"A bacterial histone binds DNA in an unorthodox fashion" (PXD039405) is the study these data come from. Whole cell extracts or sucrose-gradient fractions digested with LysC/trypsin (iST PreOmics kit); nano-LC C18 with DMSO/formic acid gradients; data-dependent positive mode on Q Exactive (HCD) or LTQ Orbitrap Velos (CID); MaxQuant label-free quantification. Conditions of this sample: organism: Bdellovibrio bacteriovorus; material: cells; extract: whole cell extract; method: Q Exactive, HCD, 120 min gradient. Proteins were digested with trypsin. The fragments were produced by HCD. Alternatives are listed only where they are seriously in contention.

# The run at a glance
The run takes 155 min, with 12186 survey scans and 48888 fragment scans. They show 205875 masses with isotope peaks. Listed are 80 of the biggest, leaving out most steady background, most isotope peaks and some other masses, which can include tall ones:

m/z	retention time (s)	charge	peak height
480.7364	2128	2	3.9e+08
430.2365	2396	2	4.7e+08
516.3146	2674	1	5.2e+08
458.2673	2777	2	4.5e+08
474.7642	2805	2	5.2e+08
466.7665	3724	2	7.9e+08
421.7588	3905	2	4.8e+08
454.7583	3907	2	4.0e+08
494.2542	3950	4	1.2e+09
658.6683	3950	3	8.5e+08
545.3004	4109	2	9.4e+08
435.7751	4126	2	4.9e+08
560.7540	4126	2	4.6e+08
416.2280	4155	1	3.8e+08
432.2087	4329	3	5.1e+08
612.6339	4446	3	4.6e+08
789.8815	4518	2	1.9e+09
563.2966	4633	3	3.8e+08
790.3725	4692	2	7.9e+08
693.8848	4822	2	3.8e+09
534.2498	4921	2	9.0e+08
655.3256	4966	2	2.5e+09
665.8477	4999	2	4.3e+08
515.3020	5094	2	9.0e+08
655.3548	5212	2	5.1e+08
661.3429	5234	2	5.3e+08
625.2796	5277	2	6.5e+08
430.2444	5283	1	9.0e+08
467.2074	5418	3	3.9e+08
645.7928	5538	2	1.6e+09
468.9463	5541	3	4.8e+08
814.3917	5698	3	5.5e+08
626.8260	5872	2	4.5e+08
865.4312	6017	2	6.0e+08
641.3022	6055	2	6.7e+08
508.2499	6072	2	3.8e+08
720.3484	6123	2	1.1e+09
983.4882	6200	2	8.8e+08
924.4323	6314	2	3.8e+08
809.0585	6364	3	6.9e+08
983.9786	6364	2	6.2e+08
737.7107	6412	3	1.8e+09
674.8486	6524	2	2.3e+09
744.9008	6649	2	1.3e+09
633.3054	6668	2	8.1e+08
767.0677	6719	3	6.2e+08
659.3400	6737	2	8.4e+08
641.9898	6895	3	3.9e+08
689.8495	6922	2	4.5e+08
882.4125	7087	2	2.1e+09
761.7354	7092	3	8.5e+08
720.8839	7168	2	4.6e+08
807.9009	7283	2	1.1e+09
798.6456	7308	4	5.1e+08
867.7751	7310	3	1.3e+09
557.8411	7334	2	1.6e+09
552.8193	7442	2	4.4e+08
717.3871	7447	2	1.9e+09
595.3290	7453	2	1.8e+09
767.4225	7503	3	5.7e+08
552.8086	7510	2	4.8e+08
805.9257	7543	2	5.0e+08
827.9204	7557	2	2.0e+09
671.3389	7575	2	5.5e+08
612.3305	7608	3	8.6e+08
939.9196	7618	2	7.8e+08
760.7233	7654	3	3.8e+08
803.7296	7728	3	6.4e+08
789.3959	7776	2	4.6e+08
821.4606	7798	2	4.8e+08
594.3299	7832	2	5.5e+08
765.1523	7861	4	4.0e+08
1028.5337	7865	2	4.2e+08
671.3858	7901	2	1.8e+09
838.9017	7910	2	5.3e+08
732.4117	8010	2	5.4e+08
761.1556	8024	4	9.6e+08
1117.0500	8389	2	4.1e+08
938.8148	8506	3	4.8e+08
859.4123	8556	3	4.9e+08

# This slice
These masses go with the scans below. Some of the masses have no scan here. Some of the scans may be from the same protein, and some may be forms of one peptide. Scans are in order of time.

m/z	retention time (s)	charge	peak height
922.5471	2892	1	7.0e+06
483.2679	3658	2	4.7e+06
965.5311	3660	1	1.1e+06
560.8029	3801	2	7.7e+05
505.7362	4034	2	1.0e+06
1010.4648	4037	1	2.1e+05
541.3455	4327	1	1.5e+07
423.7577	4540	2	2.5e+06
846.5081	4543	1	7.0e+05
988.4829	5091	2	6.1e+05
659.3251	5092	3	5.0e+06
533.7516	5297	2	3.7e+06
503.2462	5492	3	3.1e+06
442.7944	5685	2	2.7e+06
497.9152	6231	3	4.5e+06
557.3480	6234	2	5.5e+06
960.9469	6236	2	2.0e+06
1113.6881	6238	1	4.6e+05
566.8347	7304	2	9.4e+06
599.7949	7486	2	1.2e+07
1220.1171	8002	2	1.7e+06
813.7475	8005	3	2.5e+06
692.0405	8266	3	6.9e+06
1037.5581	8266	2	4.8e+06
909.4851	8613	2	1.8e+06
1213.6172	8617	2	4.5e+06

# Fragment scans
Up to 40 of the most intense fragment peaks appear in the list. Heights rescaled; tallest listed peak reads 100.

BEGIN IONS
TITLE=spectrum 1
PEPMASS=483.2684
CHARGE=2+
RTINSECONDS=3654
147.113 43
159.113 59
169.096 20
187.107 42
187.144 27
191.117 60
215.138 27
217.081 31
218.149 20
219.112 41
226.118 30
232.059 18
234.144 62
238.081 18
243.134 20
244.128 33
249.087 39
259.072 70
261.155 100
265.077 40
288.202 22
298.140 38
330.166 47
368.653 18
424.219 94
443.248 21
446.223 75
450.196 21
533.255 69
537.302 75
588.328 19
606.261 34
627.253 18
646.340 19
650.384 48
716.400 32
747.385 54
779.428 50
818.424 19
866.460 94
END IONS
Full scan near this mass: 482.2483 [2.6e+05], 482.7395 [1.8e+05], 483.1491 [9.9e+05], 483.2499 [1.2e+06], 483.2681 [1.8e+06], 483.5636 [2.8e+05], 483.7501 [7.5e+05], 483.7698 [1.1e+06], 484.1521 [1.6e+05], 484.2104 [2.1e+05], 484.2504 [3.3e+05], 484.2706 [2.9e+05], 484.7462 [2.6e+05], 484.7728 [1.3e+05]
Explained peaks: y1 +K at 147.113; y2 +N at 261.155; y3 +Y at 424.219; y4 +L at 537.302; y5 +I at 650.384; y6 +E at 779.428; y7 +S at 866.460; b2 +VS at 187.107; y2-NH3 at 244.128; b2-H2O at 169.096; b3-H2O at 298.140; a2 at 159.113; internal-EI-CO at 215.138; internal-SE at 217.081; internal-EI at 243.134; internal-SEI at 330.166; internal-SEIL at 443.248
Sequence: VSEILYNK
Estimated probability: 0.99
Next best: none
From: Adventurous gliding motility protein U (agmU, Q6MMZ1)
Looks chimeric with: FATLSPDSK [z=2] - b2 at 219.112; y2 at 234.144; y4 at 446.223; y5 at 533.255; y6 at 646.340; y7 at 747.385; y8 at 818.424

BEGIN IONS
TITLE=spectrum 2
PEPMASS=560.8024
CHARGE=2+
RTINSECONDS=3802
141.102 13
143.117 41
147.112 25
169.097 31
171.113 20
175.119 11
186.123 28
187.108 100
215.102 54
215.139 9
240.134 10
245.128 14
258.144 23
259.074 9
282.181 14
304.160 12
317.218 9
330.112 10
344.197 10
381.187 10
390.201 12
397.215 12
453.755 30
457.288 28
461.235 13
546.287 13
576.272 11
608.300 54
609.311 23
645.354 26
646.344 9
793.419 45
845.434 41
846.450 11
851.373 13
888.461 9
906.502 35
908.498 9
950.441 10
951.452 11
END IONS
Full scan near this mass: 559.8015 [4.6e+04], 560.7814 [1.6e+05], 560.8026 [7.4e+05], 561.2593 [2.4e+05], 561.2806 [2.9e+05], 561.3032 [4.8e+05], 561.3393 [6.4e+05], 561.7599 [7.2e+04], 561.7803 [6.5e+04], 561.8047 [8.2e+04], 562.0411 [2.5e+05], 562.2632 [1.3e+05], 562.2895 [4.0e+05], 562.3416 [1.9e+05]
Explained peaks: none
Sequence: unknown

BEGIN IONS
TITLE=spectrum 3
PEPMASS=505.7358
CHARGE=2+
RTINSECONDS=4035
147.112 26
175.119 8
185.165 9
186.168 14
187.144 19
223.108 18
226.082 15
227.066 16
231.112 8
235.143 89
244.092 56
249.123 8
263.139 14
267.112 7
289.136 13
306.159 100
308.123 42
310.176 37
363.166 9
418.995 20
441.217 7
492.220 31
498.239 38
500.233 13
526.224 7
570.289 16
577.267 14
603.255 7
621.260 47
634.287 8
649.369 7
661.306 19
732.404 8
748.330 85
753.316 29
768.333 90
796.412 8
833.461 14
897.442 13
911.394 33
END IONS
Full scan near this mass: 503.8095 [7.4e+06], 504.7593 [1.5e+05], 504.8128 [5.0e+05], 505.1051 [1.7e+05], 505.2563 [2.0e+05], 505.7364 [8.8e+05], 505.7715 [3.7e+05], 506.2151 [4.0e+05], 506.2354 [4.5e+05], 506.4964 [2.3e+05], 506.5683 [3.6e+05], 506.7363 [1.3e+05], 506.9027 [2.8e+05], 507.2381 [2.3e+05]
Explained peaks: y1 +K at 147.112; y2 +Y at 310.176; y3 +M at 441.217; y4 +G at 498.239; y5 +Y at 661.306; y6 +S at 748.330; y7 +Y at 911.394; b2 +VY at 263.139; a2 at 235.143; internal-SYG at 308.123
Sequence: VYSYGMYK
Estimated probability: 0.99
Next best: none
From: Adventurous gliding motility protein U (agmU, Q6MMZ1)

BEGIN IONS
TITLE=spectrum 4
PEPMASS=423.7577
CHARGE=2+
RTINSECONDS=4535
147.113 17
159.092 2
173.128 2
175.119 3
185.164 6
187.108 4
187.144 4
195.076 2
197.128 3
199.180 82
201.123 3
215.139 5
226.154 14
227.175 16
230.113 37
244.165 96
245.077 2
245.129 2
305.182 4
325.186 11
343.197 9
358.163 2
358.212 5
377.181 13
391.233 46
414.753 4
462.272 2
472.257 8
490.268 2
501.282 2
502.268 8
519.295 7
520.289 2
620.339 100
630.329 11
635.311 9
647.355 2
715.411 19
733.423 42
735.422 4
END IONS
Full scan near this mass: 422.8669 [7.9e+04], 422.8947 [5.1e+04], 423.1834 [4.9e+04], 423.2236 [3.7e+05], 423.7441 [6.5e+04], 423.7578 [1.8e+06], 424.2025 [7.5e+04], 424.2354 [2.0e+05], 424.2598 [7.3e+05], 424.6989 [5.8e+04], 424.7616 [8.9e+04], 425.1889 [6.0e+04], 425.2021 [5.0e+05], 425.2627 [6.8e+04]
Explained peaks: y1 +K at 147.113; y2 +P at 244.165; y3 +F at 391.233; y4 +Q at 519.295; y5 +T at 620.339; y6 +L at 733.423; b2 +LL at 227.175; y2-H2O at 226.154; y4-H2O at 501.282; y4-NH3 at 502.268; y6-H2O at 715.411; y6-H2O(2+) at 358.212; a2 at 199.180; parent-H2O(2+) at 414.753; internal-LT-CO at 187.144; internal-LT-H2O at 197.128; internal-LT at 215.139; internal-TQ at 230.113; internal-FP at 245.129; internal-LTQ-H2O at 325.186; internal-LTQ at 343.197; internal-TQF at 377.181; internal-LTQF at 490.268
Sequence: LLTQFPK
Estimated probability: 0.99
Next best: none
From: Adventurous gliding motility protein U (agmU, Q6MMZ1)

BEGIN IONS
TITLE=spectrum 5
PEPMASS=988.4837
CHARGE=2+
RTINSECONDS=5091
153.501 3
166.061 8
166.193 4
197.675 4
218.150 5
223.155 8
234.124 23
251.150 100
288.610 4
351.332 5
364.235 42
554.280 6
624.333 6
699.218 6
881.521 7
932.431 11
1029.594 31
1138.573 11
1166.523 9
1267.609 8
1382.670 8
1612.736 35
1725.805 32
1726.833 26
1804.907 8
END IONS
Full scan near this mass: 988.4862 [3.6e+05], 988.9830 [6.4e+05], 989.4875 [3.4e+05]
Explained peaks: y2 +AK at 218.150; y10 at 1138.573; y11 +E at 1267.609; y14 +TED at 1612.736; y15 +I at 1725.805; b2 +LH at 251.150; b3 +I at 364.235; b10 at 1166.523; a2 at 223.155
Sequence: LHITEDEAQEYSTQLAK
Estimated probability: 0.90
Next best: none
From: Aspartyl/glutamyl-tRNA(Asn/Gln) amidotransferase subunit C (gatC, Q6MRL8)

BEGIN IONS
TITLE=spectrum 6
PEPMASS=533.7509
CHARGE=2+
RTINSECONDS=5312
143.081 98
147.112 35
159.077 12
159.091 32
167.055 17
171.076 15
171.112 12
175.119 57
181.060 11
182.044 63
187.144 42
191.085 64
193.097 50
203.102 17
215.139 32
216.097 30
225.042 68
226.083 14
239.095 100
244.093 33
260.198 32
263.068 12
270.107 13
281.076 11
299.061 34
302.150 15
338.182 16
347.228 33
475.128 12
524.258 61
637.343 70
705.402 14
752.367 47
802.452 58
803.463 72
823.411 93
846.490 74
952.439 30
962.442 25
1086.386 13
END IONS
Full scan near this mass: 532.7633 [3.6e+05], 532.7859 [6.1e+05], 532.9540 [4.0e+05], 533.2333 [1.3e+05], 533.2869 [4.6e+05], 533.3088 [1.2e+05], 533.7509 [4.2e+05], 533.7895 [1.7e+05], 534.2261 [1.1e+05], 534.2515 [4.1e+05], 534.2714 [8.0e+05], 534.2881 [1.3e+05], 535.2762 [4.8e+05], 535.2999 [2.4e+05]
Explained peaks: y1 +R at 175.119; y2 +Y at 338.182; y3 +W at 524.258; y4 +L at 637.343; y5 +D at 752.367; y6 +A at 823.411; y7 +E at 952.439; b2 +NE at 244.093; b2-H2O at 226.083; a2 at 216.097; immonium W at 159.091
Sequence: NEADLWYR
Estimated probability: 0.99
Next best: none
From: Adventurous gliding motility protein U (agmU, Q6MMZ1)

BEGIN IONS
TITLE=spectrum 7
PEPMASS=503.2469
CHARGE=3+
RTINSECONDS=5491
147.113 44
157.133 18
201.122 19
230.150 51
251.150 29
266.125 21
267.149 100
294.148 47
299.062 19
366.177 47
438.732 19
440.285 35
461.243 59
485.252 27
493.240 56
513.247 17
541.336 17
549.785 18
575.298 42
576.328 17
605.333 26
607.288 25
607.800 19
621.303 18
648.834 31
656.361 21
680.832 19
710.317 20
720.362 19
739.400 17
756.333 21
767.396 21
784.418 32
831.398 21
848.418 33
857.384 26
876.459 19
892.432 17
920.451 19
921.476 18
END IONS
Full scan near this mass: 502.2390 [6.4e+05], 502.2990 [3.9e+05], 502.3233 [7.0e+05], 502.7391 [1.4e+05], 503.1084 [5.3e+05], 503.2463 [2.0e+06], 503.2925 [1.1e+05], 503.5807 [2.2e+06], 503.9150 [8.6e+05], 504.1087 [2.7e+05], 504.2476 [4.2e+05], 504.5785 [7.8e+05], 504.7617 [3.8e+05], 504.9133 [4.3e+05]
Explained peaks: y1 +K at 147.113; y2 +M[Oxidation] at 294.148; y5 +TPL at 605.333; y6 +D at 720.362; y7 +Q at 848.418; y8(2+) +H at 493.240; y9(2+) +L at 549.785; y11(2+) +FD at 680.832; b10(2+) at 607.800; y2-CH4SO at 230.150; y4-CH4SO at 440.285; y5-CH4SO at 541.336; y6-CH4SO at 656.361; y7-CH4SO at 784.418; y7-NH3 at 831.398; y8-CH4SO at 921.476; y8-CH4SO(2+) at 461.243; y11-CH4SO(2+) at 648.834; a2 at 267.149; internal-DLH at 366.177; internal-FDLH at 513.247
Sequence: FFDLHQDTPLM[Oxidation]K
Estimated probability: 0.99
Next best: none
From: Adventurous gliding motility protein U (agmU, Q6MMZ1)

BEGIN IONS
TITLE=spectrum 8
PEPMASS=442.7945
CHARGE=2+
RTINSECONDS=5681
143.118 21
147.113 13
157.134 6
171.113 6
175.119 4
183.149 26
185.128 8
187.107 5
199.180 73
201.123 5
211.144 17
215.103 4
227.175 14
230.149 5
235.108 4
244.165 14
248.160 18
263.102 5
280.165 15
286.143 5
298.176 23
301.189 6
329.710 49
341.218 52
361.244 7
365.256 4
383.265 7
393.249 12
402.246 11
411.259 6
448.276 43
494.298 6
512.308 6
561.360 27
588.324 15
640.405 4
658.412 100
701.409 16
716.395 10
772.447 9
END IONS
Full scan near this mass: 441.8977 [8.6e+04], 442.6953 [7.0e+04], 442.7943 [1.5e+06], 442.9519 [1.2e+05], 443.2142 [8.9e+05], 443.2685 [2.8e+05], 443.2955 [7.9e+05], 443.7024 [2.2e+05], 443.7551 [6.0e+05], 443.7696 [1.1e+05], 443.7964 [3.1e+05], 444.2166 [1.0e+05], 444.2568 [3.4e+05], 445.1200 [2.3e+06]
Explained peaks: y1 +K at 147.113; y2 +T at 248.160; y3 +I at 361.244; y4 +S at 448.276; y5 +L at 561.360; y6 +P at 658.412; y6(2+) at 329.710; b2 +LL at 227.175; y2-H2O at 230.149; y6-H2O at 640.405; a2 at 199.180; internal-LP-CO at 183.149; internal-LS at 201.123; internal-LP at 211.144; internal-PLS-H2O at 280.165; internal-PLS at 298.176; internal-LPLS at 411.259; internal-PLSIT at 512.308
Sequence: LLPLSITK
Estimated probability: 0.99
Next best: none
From: Diaminopimelate epimerase (dapF, Q6MRN0)

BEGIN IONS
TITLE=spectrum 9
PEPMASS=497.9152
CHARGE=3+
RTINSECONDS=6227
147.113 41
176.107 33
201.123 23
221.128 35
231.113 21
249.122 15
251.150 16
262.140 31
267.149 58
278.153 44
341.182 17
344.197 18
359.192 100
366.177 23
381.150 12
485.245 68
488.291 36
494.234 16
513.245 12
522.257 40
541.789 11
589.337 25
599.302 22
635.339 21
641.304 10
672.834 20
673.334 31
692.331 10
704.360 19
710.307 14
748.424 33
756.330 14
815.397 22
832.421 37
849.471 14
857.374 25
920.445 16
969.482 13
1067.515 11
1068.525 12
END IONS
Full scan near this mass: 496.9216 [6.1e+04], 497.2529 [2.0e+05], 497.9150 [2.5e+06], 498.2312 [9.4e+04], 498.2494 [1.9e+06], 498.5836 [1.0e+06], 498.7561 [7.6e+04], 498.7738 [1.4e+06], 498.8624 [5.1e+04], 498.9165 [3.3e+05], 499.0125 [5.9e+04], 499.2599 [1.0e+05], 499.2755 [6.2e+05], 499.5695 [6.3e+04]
Against scan 7, the neutral mass is about 16.00 Da lighter. The peaks in common include that scan's y1. Shifted by that mass, divided by the ion's charge: scan 7's y2 to 278.153, y5 to 589.337, y6 to 704.360, y7 to 832.421, y8(2+) to 485.245.
Explained peaks: y1 +K at 147.113; y2 +M at 278.153; y4 +PL at 488.291; y5 +T at 589.337; y6 +D at 704.360; y7 +Q at 832.421; y8 +H at 969.482; y8(2+) at 485.245; y9(2+) +L at 541.789; y10(2+) +D at 599.302; y11(2+) +F at 672.834; y7-NH3 at 815.397; a2 at 267.149; internal-LH at 251.150; internal-DLH at 366.177; internal-HQD at 381.150; internal-DLHQ at 494.234; internal-FDLH at 513.245; y11(2+) isotope at 673.334
Sequence: FFDLHQDTPLMK
Estimated probability: 0.99
Next best: none
From: Adventurous gliding motility protein U (agmU, Q6MMZ1)

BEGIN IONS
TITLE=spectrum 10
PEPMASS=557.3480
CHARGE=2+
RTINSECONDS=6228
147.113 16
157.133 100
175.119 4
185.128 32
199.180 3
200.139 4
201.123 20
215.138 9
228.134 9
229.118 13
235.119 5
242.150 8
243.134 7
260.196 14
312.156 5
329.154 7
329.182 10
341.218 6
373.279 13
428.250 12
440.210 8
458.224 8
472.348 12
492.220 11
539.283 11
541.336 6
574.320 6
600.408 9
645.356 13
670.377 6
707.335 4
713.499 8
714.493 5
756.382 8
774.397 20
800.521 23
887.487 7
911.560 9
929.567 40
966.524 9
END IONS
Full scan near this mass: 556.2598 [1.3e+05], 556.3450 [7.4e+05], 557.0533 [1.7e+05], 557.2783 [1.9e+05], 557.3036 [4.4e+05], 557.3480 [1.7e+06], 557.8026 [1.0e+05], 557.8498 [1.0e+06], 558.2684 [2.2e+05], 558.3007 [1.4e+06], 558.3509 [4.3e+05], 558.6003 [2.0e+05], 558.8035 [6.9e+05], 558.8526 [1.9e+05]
Explained peaks: y1 +K at 147.113; y2 +I at 260.196; y3 +I at 373.279; y4 +V at 472.348; y5 +Q at 600.408; y7 +SL at 800.521; y8 +E at 929.567; b2 +AI at 185.128; y8-H2O at 911.560; a2 at 157.133; internal-QV-CO at 200.139; internal-SL at 201.123; internal-IE-CO at 215.138; internal-QV at 228.134; internal-LQ at 242.150; internal-IE at 243.134; internal-SLQ at 329.182; internal-LQV at 341.218; internal-SLQV at 428.250; internal-ESLQ at 458.224
Sequence: AIESLQVIIK
Estimated probability: 0.99
Next best: none
From: Adventurous gliding motility protein U (agmU, Q6MMZ1)
Looks chimeric with: DLIEAGADAIK [z=2] - b2 at 229.118; y6 at 574.320; y7 at 645.356; y8 at 774.397; y9 at 887.487

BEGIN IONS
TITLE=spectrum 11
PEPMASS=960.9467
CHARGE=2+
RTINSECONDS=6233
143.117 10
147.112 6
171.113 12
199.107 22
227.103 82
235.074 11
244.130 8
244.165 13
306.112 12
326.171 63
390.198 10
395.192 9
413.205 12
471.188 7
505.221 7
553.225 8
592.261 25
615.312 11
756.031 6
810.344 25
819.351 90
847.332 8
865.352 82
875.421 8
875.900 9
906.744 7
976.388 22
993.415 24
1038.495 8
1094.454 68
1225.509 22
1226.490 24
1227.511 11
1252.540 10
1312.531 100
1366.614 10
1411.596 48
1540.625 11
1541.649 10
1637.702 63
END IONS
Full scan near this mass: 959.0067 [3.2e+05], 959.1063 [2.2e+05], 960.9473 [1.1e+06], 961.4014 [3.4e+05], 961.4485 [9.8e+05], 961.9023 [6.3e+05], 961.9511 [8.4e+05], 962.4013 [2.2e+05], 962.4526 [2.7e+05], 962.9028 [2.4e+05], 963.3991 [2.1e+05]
Explained peaks: y1 +K at 147.112; y3 +NE at 390.198; y4 +D at 505.221; y5 +S at 592.261; y8 +GSE at 865.352; y9 +Q at 993.415; y10 +T at 1094.454; y11 +M at 1225.509; y12 +S at 1312.531; y13 +V at 1411.596; y14 +E at 1540.625; y15 +P at 1637.702; y15(2+) at 819.351; y16(2+) +L at 875.900; b2 +GL at 171.113; y8-H2O at 847.332; y9-NH3 at 976.388; y15-H2O(2+) at 810.344; a2 at 143.117; internal-PE-CO at 199.107; internal-PE at 227.103; internal-PEV at 326.171; internal-PEVS at 413.205
Sequence: GLLPEVSMTQGSESDNEK
Estimated probability: 0.99
Next best: none
From: Adventurous gliding motility protein U (agmU, Q6MMZ1)

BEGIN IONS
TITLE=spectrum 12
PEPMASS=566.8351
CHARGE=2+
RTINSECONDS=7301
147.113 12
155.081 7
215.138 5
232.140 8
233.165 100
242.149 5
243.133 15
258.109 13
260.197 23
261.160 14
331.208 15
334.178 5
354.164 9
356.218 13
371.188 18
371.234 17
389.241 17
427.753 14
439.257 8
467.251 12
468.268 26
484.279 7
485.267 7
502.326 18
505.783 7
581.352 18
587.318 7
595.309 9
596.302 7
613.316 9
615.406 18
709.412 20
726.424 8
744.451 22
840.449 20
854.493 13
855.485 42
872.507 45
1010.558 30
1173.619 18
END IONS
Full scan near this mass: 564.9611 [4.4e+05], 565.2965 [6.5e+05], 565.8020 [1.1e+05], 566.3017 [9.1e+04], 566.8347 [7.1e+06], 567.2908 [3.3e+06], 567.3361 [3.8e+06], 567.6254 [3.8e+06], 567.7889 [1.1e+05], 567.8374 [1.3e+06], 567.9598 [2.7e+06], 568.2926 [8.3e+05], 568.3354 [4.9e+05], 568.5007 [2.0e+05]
Explained peaks: y1 +K at 147.113; y2 +L at 260.197; y3 +E at 389.241; y4 +I at 502.326; y5 +L at 615.406; y6 +E at 744.451; y7 +Q at 872.507; b2 +FI at 261.160; y3-H2O at 371.234; y7-H2O at 854.493; y7-NH3 at 855.485; y7-H2O(2+) at 427.753; b6-H2O at 726.424; a2 at 233.165; internal-EL-CO at 215.138; internal-IQ at 242.149; internal-EL at 243.133; internal-QE at 258.109; internal-ELI at 356.218; internal-IQEL at 484.279
Sequence: FIQELIELK
Estimated probability: 0.99
Next best: none
From: Diaminopimelate epimerase (dapF, Q6MRN0)

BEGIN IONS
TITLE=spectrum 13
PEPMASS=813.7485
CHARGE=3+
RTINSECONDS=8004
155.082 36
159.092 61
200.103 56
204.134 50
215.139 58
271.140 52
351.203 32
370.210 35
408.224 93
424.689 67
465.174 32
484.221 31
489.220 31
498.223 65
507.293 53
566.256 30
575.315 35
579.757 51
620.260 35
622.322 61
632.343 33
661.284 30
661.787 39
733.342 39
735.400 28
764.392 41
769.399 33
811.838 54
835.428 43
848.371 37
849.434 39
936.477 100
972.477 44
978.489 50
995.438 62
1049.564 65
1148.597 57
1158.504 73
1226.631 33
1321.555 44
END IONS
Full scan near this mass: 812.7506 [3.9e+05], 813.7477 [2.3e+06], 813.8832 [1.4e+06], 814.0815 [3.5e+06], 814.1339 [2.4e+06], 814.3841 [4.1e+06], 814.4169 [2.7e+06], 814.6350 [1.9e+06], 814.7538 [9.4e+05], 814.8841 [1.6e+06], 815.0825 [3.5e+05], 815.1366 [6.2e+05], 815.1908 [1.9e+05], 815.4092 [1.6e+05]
Explained peaks: y3(2+) +FLK at 204.134; y6 +NEN at 764.392; y7 +A at 835.428; y8 +T at 936.477; y9 +I at 1049.564; y11(2+) +TI at 632.343; b2 +AQ at 200.103; b3 +A at 271.140; b4 +V at 370.210
Sequence: AQAVIEFNMDGTIITANENFLK
Estimated probability: 0.90
Next best: none
From: Methyl-accepting chemotaxis protein (mcpA, Q6MJE7)
Looks chimeric with: HDVHMIDFYYWDISGPGAGLENIDVGFGK [z=4] - y3 at 351.203; y4 at 408.224; b4 at 489.220; y5 at 507.293; b5 at 620.260; y6 at 622.322; b6 at 733.342; y7 at 735.400; b7 at 848.371; y9 at 978.489; b8 at 995.438; y11 at 1148.597; b9 at 1158.504

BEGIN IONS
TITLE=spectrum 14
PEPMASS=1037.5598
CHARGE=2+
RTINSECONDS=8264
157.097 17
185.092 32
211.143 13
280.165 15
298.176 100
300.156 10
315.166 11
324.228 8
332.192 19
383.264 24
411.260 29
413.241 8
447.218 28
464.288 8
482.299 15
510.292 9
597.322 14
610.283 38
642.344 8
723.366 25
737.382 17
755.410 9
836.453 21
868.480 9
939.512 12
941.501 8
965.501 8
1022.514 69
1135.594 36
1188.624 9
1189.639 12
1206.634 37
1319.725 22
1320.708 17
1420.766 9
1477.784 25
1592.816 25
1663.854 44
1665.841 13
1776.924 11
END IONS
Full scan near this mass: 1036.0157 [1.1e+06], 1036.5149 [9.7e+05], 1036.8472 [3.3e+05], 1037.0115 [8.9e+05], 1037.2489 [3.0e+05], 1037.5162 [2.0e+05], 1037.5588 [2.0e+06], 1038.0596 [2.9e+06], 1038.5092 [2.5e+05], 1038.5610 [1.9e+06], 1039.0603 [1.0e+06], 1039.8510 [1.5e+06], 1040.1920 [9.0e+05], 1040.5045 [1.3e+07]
Explained peaks: y3 +QGK at 332.192; y4 +D at 447.218; y5 +Y at 610.283; y6 +L at 723.366; y7 +L at 836.453; y8 +E at 965.501; y9 +G at 1022.514; y10 +I at 1135.594; y11 +A at 1206.634; y12 +L at 1319.725; y13 +T at 1420.766; y14 +G at 1477.784; y15 +D at 1592.816; y16 +A at 1663.854; y17 +I at 1776.924; b2 +SP at 185.092; b3 +L at 298.176; b4 +I at 411.260; b5 +A at 482.299; b6 +D at 597.322; b9 +GTL at 868.480; b10 +A at 939.512; y3-NH3 at 315.166; y11-H2O at 1188.624; b3-H2O at 280.165; b5-H2O at 464.288; b8-H2O at 737.382; a2 at 157.097; a4 at 383.264; internal-PL at 211.143; internal-IAD at 300.156; internal-PLI at 324.228; internal-LIAD at 413.241; internal-PLIAD at 510.292
Sequence: SPLIADGTLAIGELLYDQGK
Estimated probability: 0.99
Next best: none
From: Adventurous gliding motility protein U (agmU, Q6MMZ1)

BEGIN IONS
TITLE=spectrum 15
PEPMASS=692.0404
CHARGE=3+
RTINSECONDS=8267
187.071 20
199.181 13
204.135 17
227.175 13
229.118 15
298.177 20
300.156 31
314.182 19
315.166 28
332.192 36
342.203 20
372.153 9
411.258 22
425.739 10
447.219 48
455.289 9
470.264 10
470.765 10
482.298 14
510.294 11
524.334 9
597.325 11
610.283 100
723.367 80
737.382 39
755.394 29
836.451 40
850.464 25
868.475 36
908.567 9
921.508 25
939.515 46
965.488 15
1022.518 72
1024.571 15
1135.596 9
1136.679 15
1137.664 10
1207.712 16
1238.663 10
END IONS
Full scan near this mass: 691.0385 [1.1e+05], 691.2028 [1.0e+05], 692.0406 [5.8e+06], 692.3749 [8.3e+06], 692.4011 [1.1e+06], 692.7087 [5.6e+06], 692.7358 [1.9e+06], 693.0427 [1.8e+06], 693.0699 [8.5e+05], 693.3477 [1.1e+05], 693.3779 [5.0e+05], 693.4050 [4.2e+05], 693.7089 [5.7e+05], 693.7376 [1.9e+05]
The same neutral mass as scan 14, in a different charge state and at about the same time. The peaks in common include that scan's y3, y4, y5, y6, y7, y8, y9 and y10.
Explained peaks: y2 +GK at 204.135; y3 +Q at 332.192; y4 +D at 447.219; y5 +Y at 610.283; y6 +L at 723.367; y7 +L at 836.451; y8 +E at 965.488; y9 +G at 1022.518; y10 +I at 1135.596; b3 +SPL at 298.177; b4 +I at 411.258; b5 +A at 482.298; b6 +D at 597.325; b8 +GT at 755.394; b9 +L at 868.475; b10 +A at 939.515; b13 +IGE at 1238.663; y3-H2O at 314.182; y3-NH3 at 315.166; b8-H2O at 737.382; b9-H2O at 850.464; b10-H2O at 921.508; internal-AD at 187.071; internal-LI-CO at 199.181; internal-LI at 227.175; internal-IAD at 300.156; internal-PLIAD at 510.294
Sequence: SPLIADGTLAIGELLYDQGK
Estimated probability: 0.99
Next best: none
From: Adventurous gliding motility protein U (agmU, Q6MMZ1)
Looks chimeric with: LDILINGEAIDALSLIVHR [z=3] - b2 at 229.118; b3 at 342.203; b4 at 455.289; y4 at 524.334; y8 at 908.567; y10 at 1136.679; y11 at 1207.712

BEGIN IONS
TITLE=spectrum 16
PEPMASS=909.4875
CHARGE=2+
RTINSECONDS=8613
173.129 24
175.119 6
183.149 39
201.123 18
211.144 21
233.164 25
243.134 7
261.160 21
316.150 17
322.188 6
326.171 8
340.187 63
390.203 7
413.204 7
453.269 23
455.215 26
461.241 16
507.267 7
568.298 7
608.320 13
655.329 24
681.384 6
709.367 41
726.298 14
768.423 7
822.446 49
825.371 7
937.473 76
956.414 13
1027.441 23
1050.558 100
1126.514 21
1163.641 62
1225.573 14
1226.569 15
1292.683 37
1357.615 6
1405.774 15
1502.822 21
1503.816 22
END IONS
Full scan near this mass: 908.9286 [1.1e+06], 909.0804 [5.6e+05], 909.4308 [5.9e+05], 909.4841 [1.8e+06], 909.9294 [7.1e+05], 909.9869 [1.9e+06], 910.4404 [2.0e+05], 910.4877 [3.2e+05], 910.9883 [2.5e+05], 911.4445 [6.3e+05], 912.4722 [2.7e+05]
Explained peaks: y1 +R at 175.119; y2 +F at 322.188; y4 +AN at 507.267; y5 +T at 608.320; y6 +T at 709.367; y7 +I at 822.446; y8 +D at 937.473; y9 +L at 1050.558; y10 +I at 1163.641; y11 +E at 1292.683; y12 +L at 1405.774; y13 +P at 1502.822; b2 +SL at 201.123; b3 +D at 316.150; b4 +P at 413.204; b6 +LE at 655.329; a2 at 173.129; internal-PL-CO at 183.149; internal-PL at 211.144; internal-LE at 243.134; internal-LDP at 326.171; internal-PLE at 340.187; internal-PLEI at 453.269; internal-DPLE at 455.215; internal-PLEILD at 681.384; y13 isotope at 1503.816
Sequence: SLDPLEILDITTANFR
Estimated probability: 0.99
Next best: none
From: Hydrolase, TatD family (Bd2355, Q6MKN3)
Looks chimeric with: FLEAMVVAMVDDFDSK [z=2] - b2 at 261.160; b3 at 390.203; b4 at 461.241; y6 at 726.298; y9 at 1027.441; y10 at 1126.514; y11 at 1225.573

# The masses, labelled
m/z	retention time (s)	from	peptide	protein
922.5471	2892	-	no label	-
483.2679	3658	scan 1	VSEILYNK	agmU
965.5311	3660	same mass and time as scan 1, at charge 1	VSEILYNK	agmU
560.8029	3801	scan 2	no label	-
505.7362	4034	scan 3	VYSYGMYK	agmU
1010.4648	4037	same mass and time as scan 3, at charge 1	VYSYGMYK	agmU
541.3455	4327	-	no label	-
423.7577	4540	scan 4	LLTQFPK	agmU
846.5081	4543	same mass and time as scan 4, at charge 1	LLTQFPK	agmU
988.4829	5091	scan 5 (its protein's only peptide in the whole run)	LHITEDEAQEYSTQLAK	gatC (rests on one peptide)
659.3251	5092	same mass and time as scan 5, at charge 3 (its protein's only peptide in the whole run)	LHITEDEAQEYSTQLAK	gatC (rests on one peptide)
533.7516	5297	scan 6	NEADLWYR	agmU
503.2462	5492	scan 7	FFDLHQDTPLM[Oxidation]K	agmU
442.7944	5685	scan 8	LLPLSITK	dapF
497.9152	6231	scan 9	FFDLHQDTPLMK	agmU
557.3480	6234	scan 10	AIESLQVIIK	agmU
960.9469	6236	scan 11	GLLPEVSMTQGSESDNEK	agmU
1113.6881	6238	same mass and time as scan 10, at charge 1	AIESLQVIIK	agmU
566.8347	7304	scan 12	FIQELIELK	dapF
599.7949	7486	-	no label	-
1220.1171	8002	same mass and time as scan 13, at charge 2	AQAVIEFNMDGTIITANENFLK	mcpA
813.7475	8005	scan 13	AQAVIEFNMDGTIITANENFLK	mcpA
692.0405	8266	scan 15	SPLIADGTLAIGELLYDQGK	agmU
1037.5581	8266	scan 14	SPLIADGTLAIGELLYDQGK	agmU
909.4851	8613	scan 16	SLDPLEILDITTANFR	Hydrolase, TatD family (Q6MKN3)
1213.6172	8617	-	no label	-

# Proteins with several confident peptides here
- Scans 1, 3, 4, 6, 7, 9, 10, 11, 14 and 15: 8 peptides of Adventurous gliding motility protein U (agmU, Q6MMZ1). These scans cover residues 27-44, 60-69, 76-83, 97-108, 162-196 and 215-222 of its 1237 residues.
- Scans 8 and 12: 2 peptides of Diaminopimelate epimerase (dapF, Q6MRN0). These scans cover residues 4-11 and 138-146 of its 285 residues.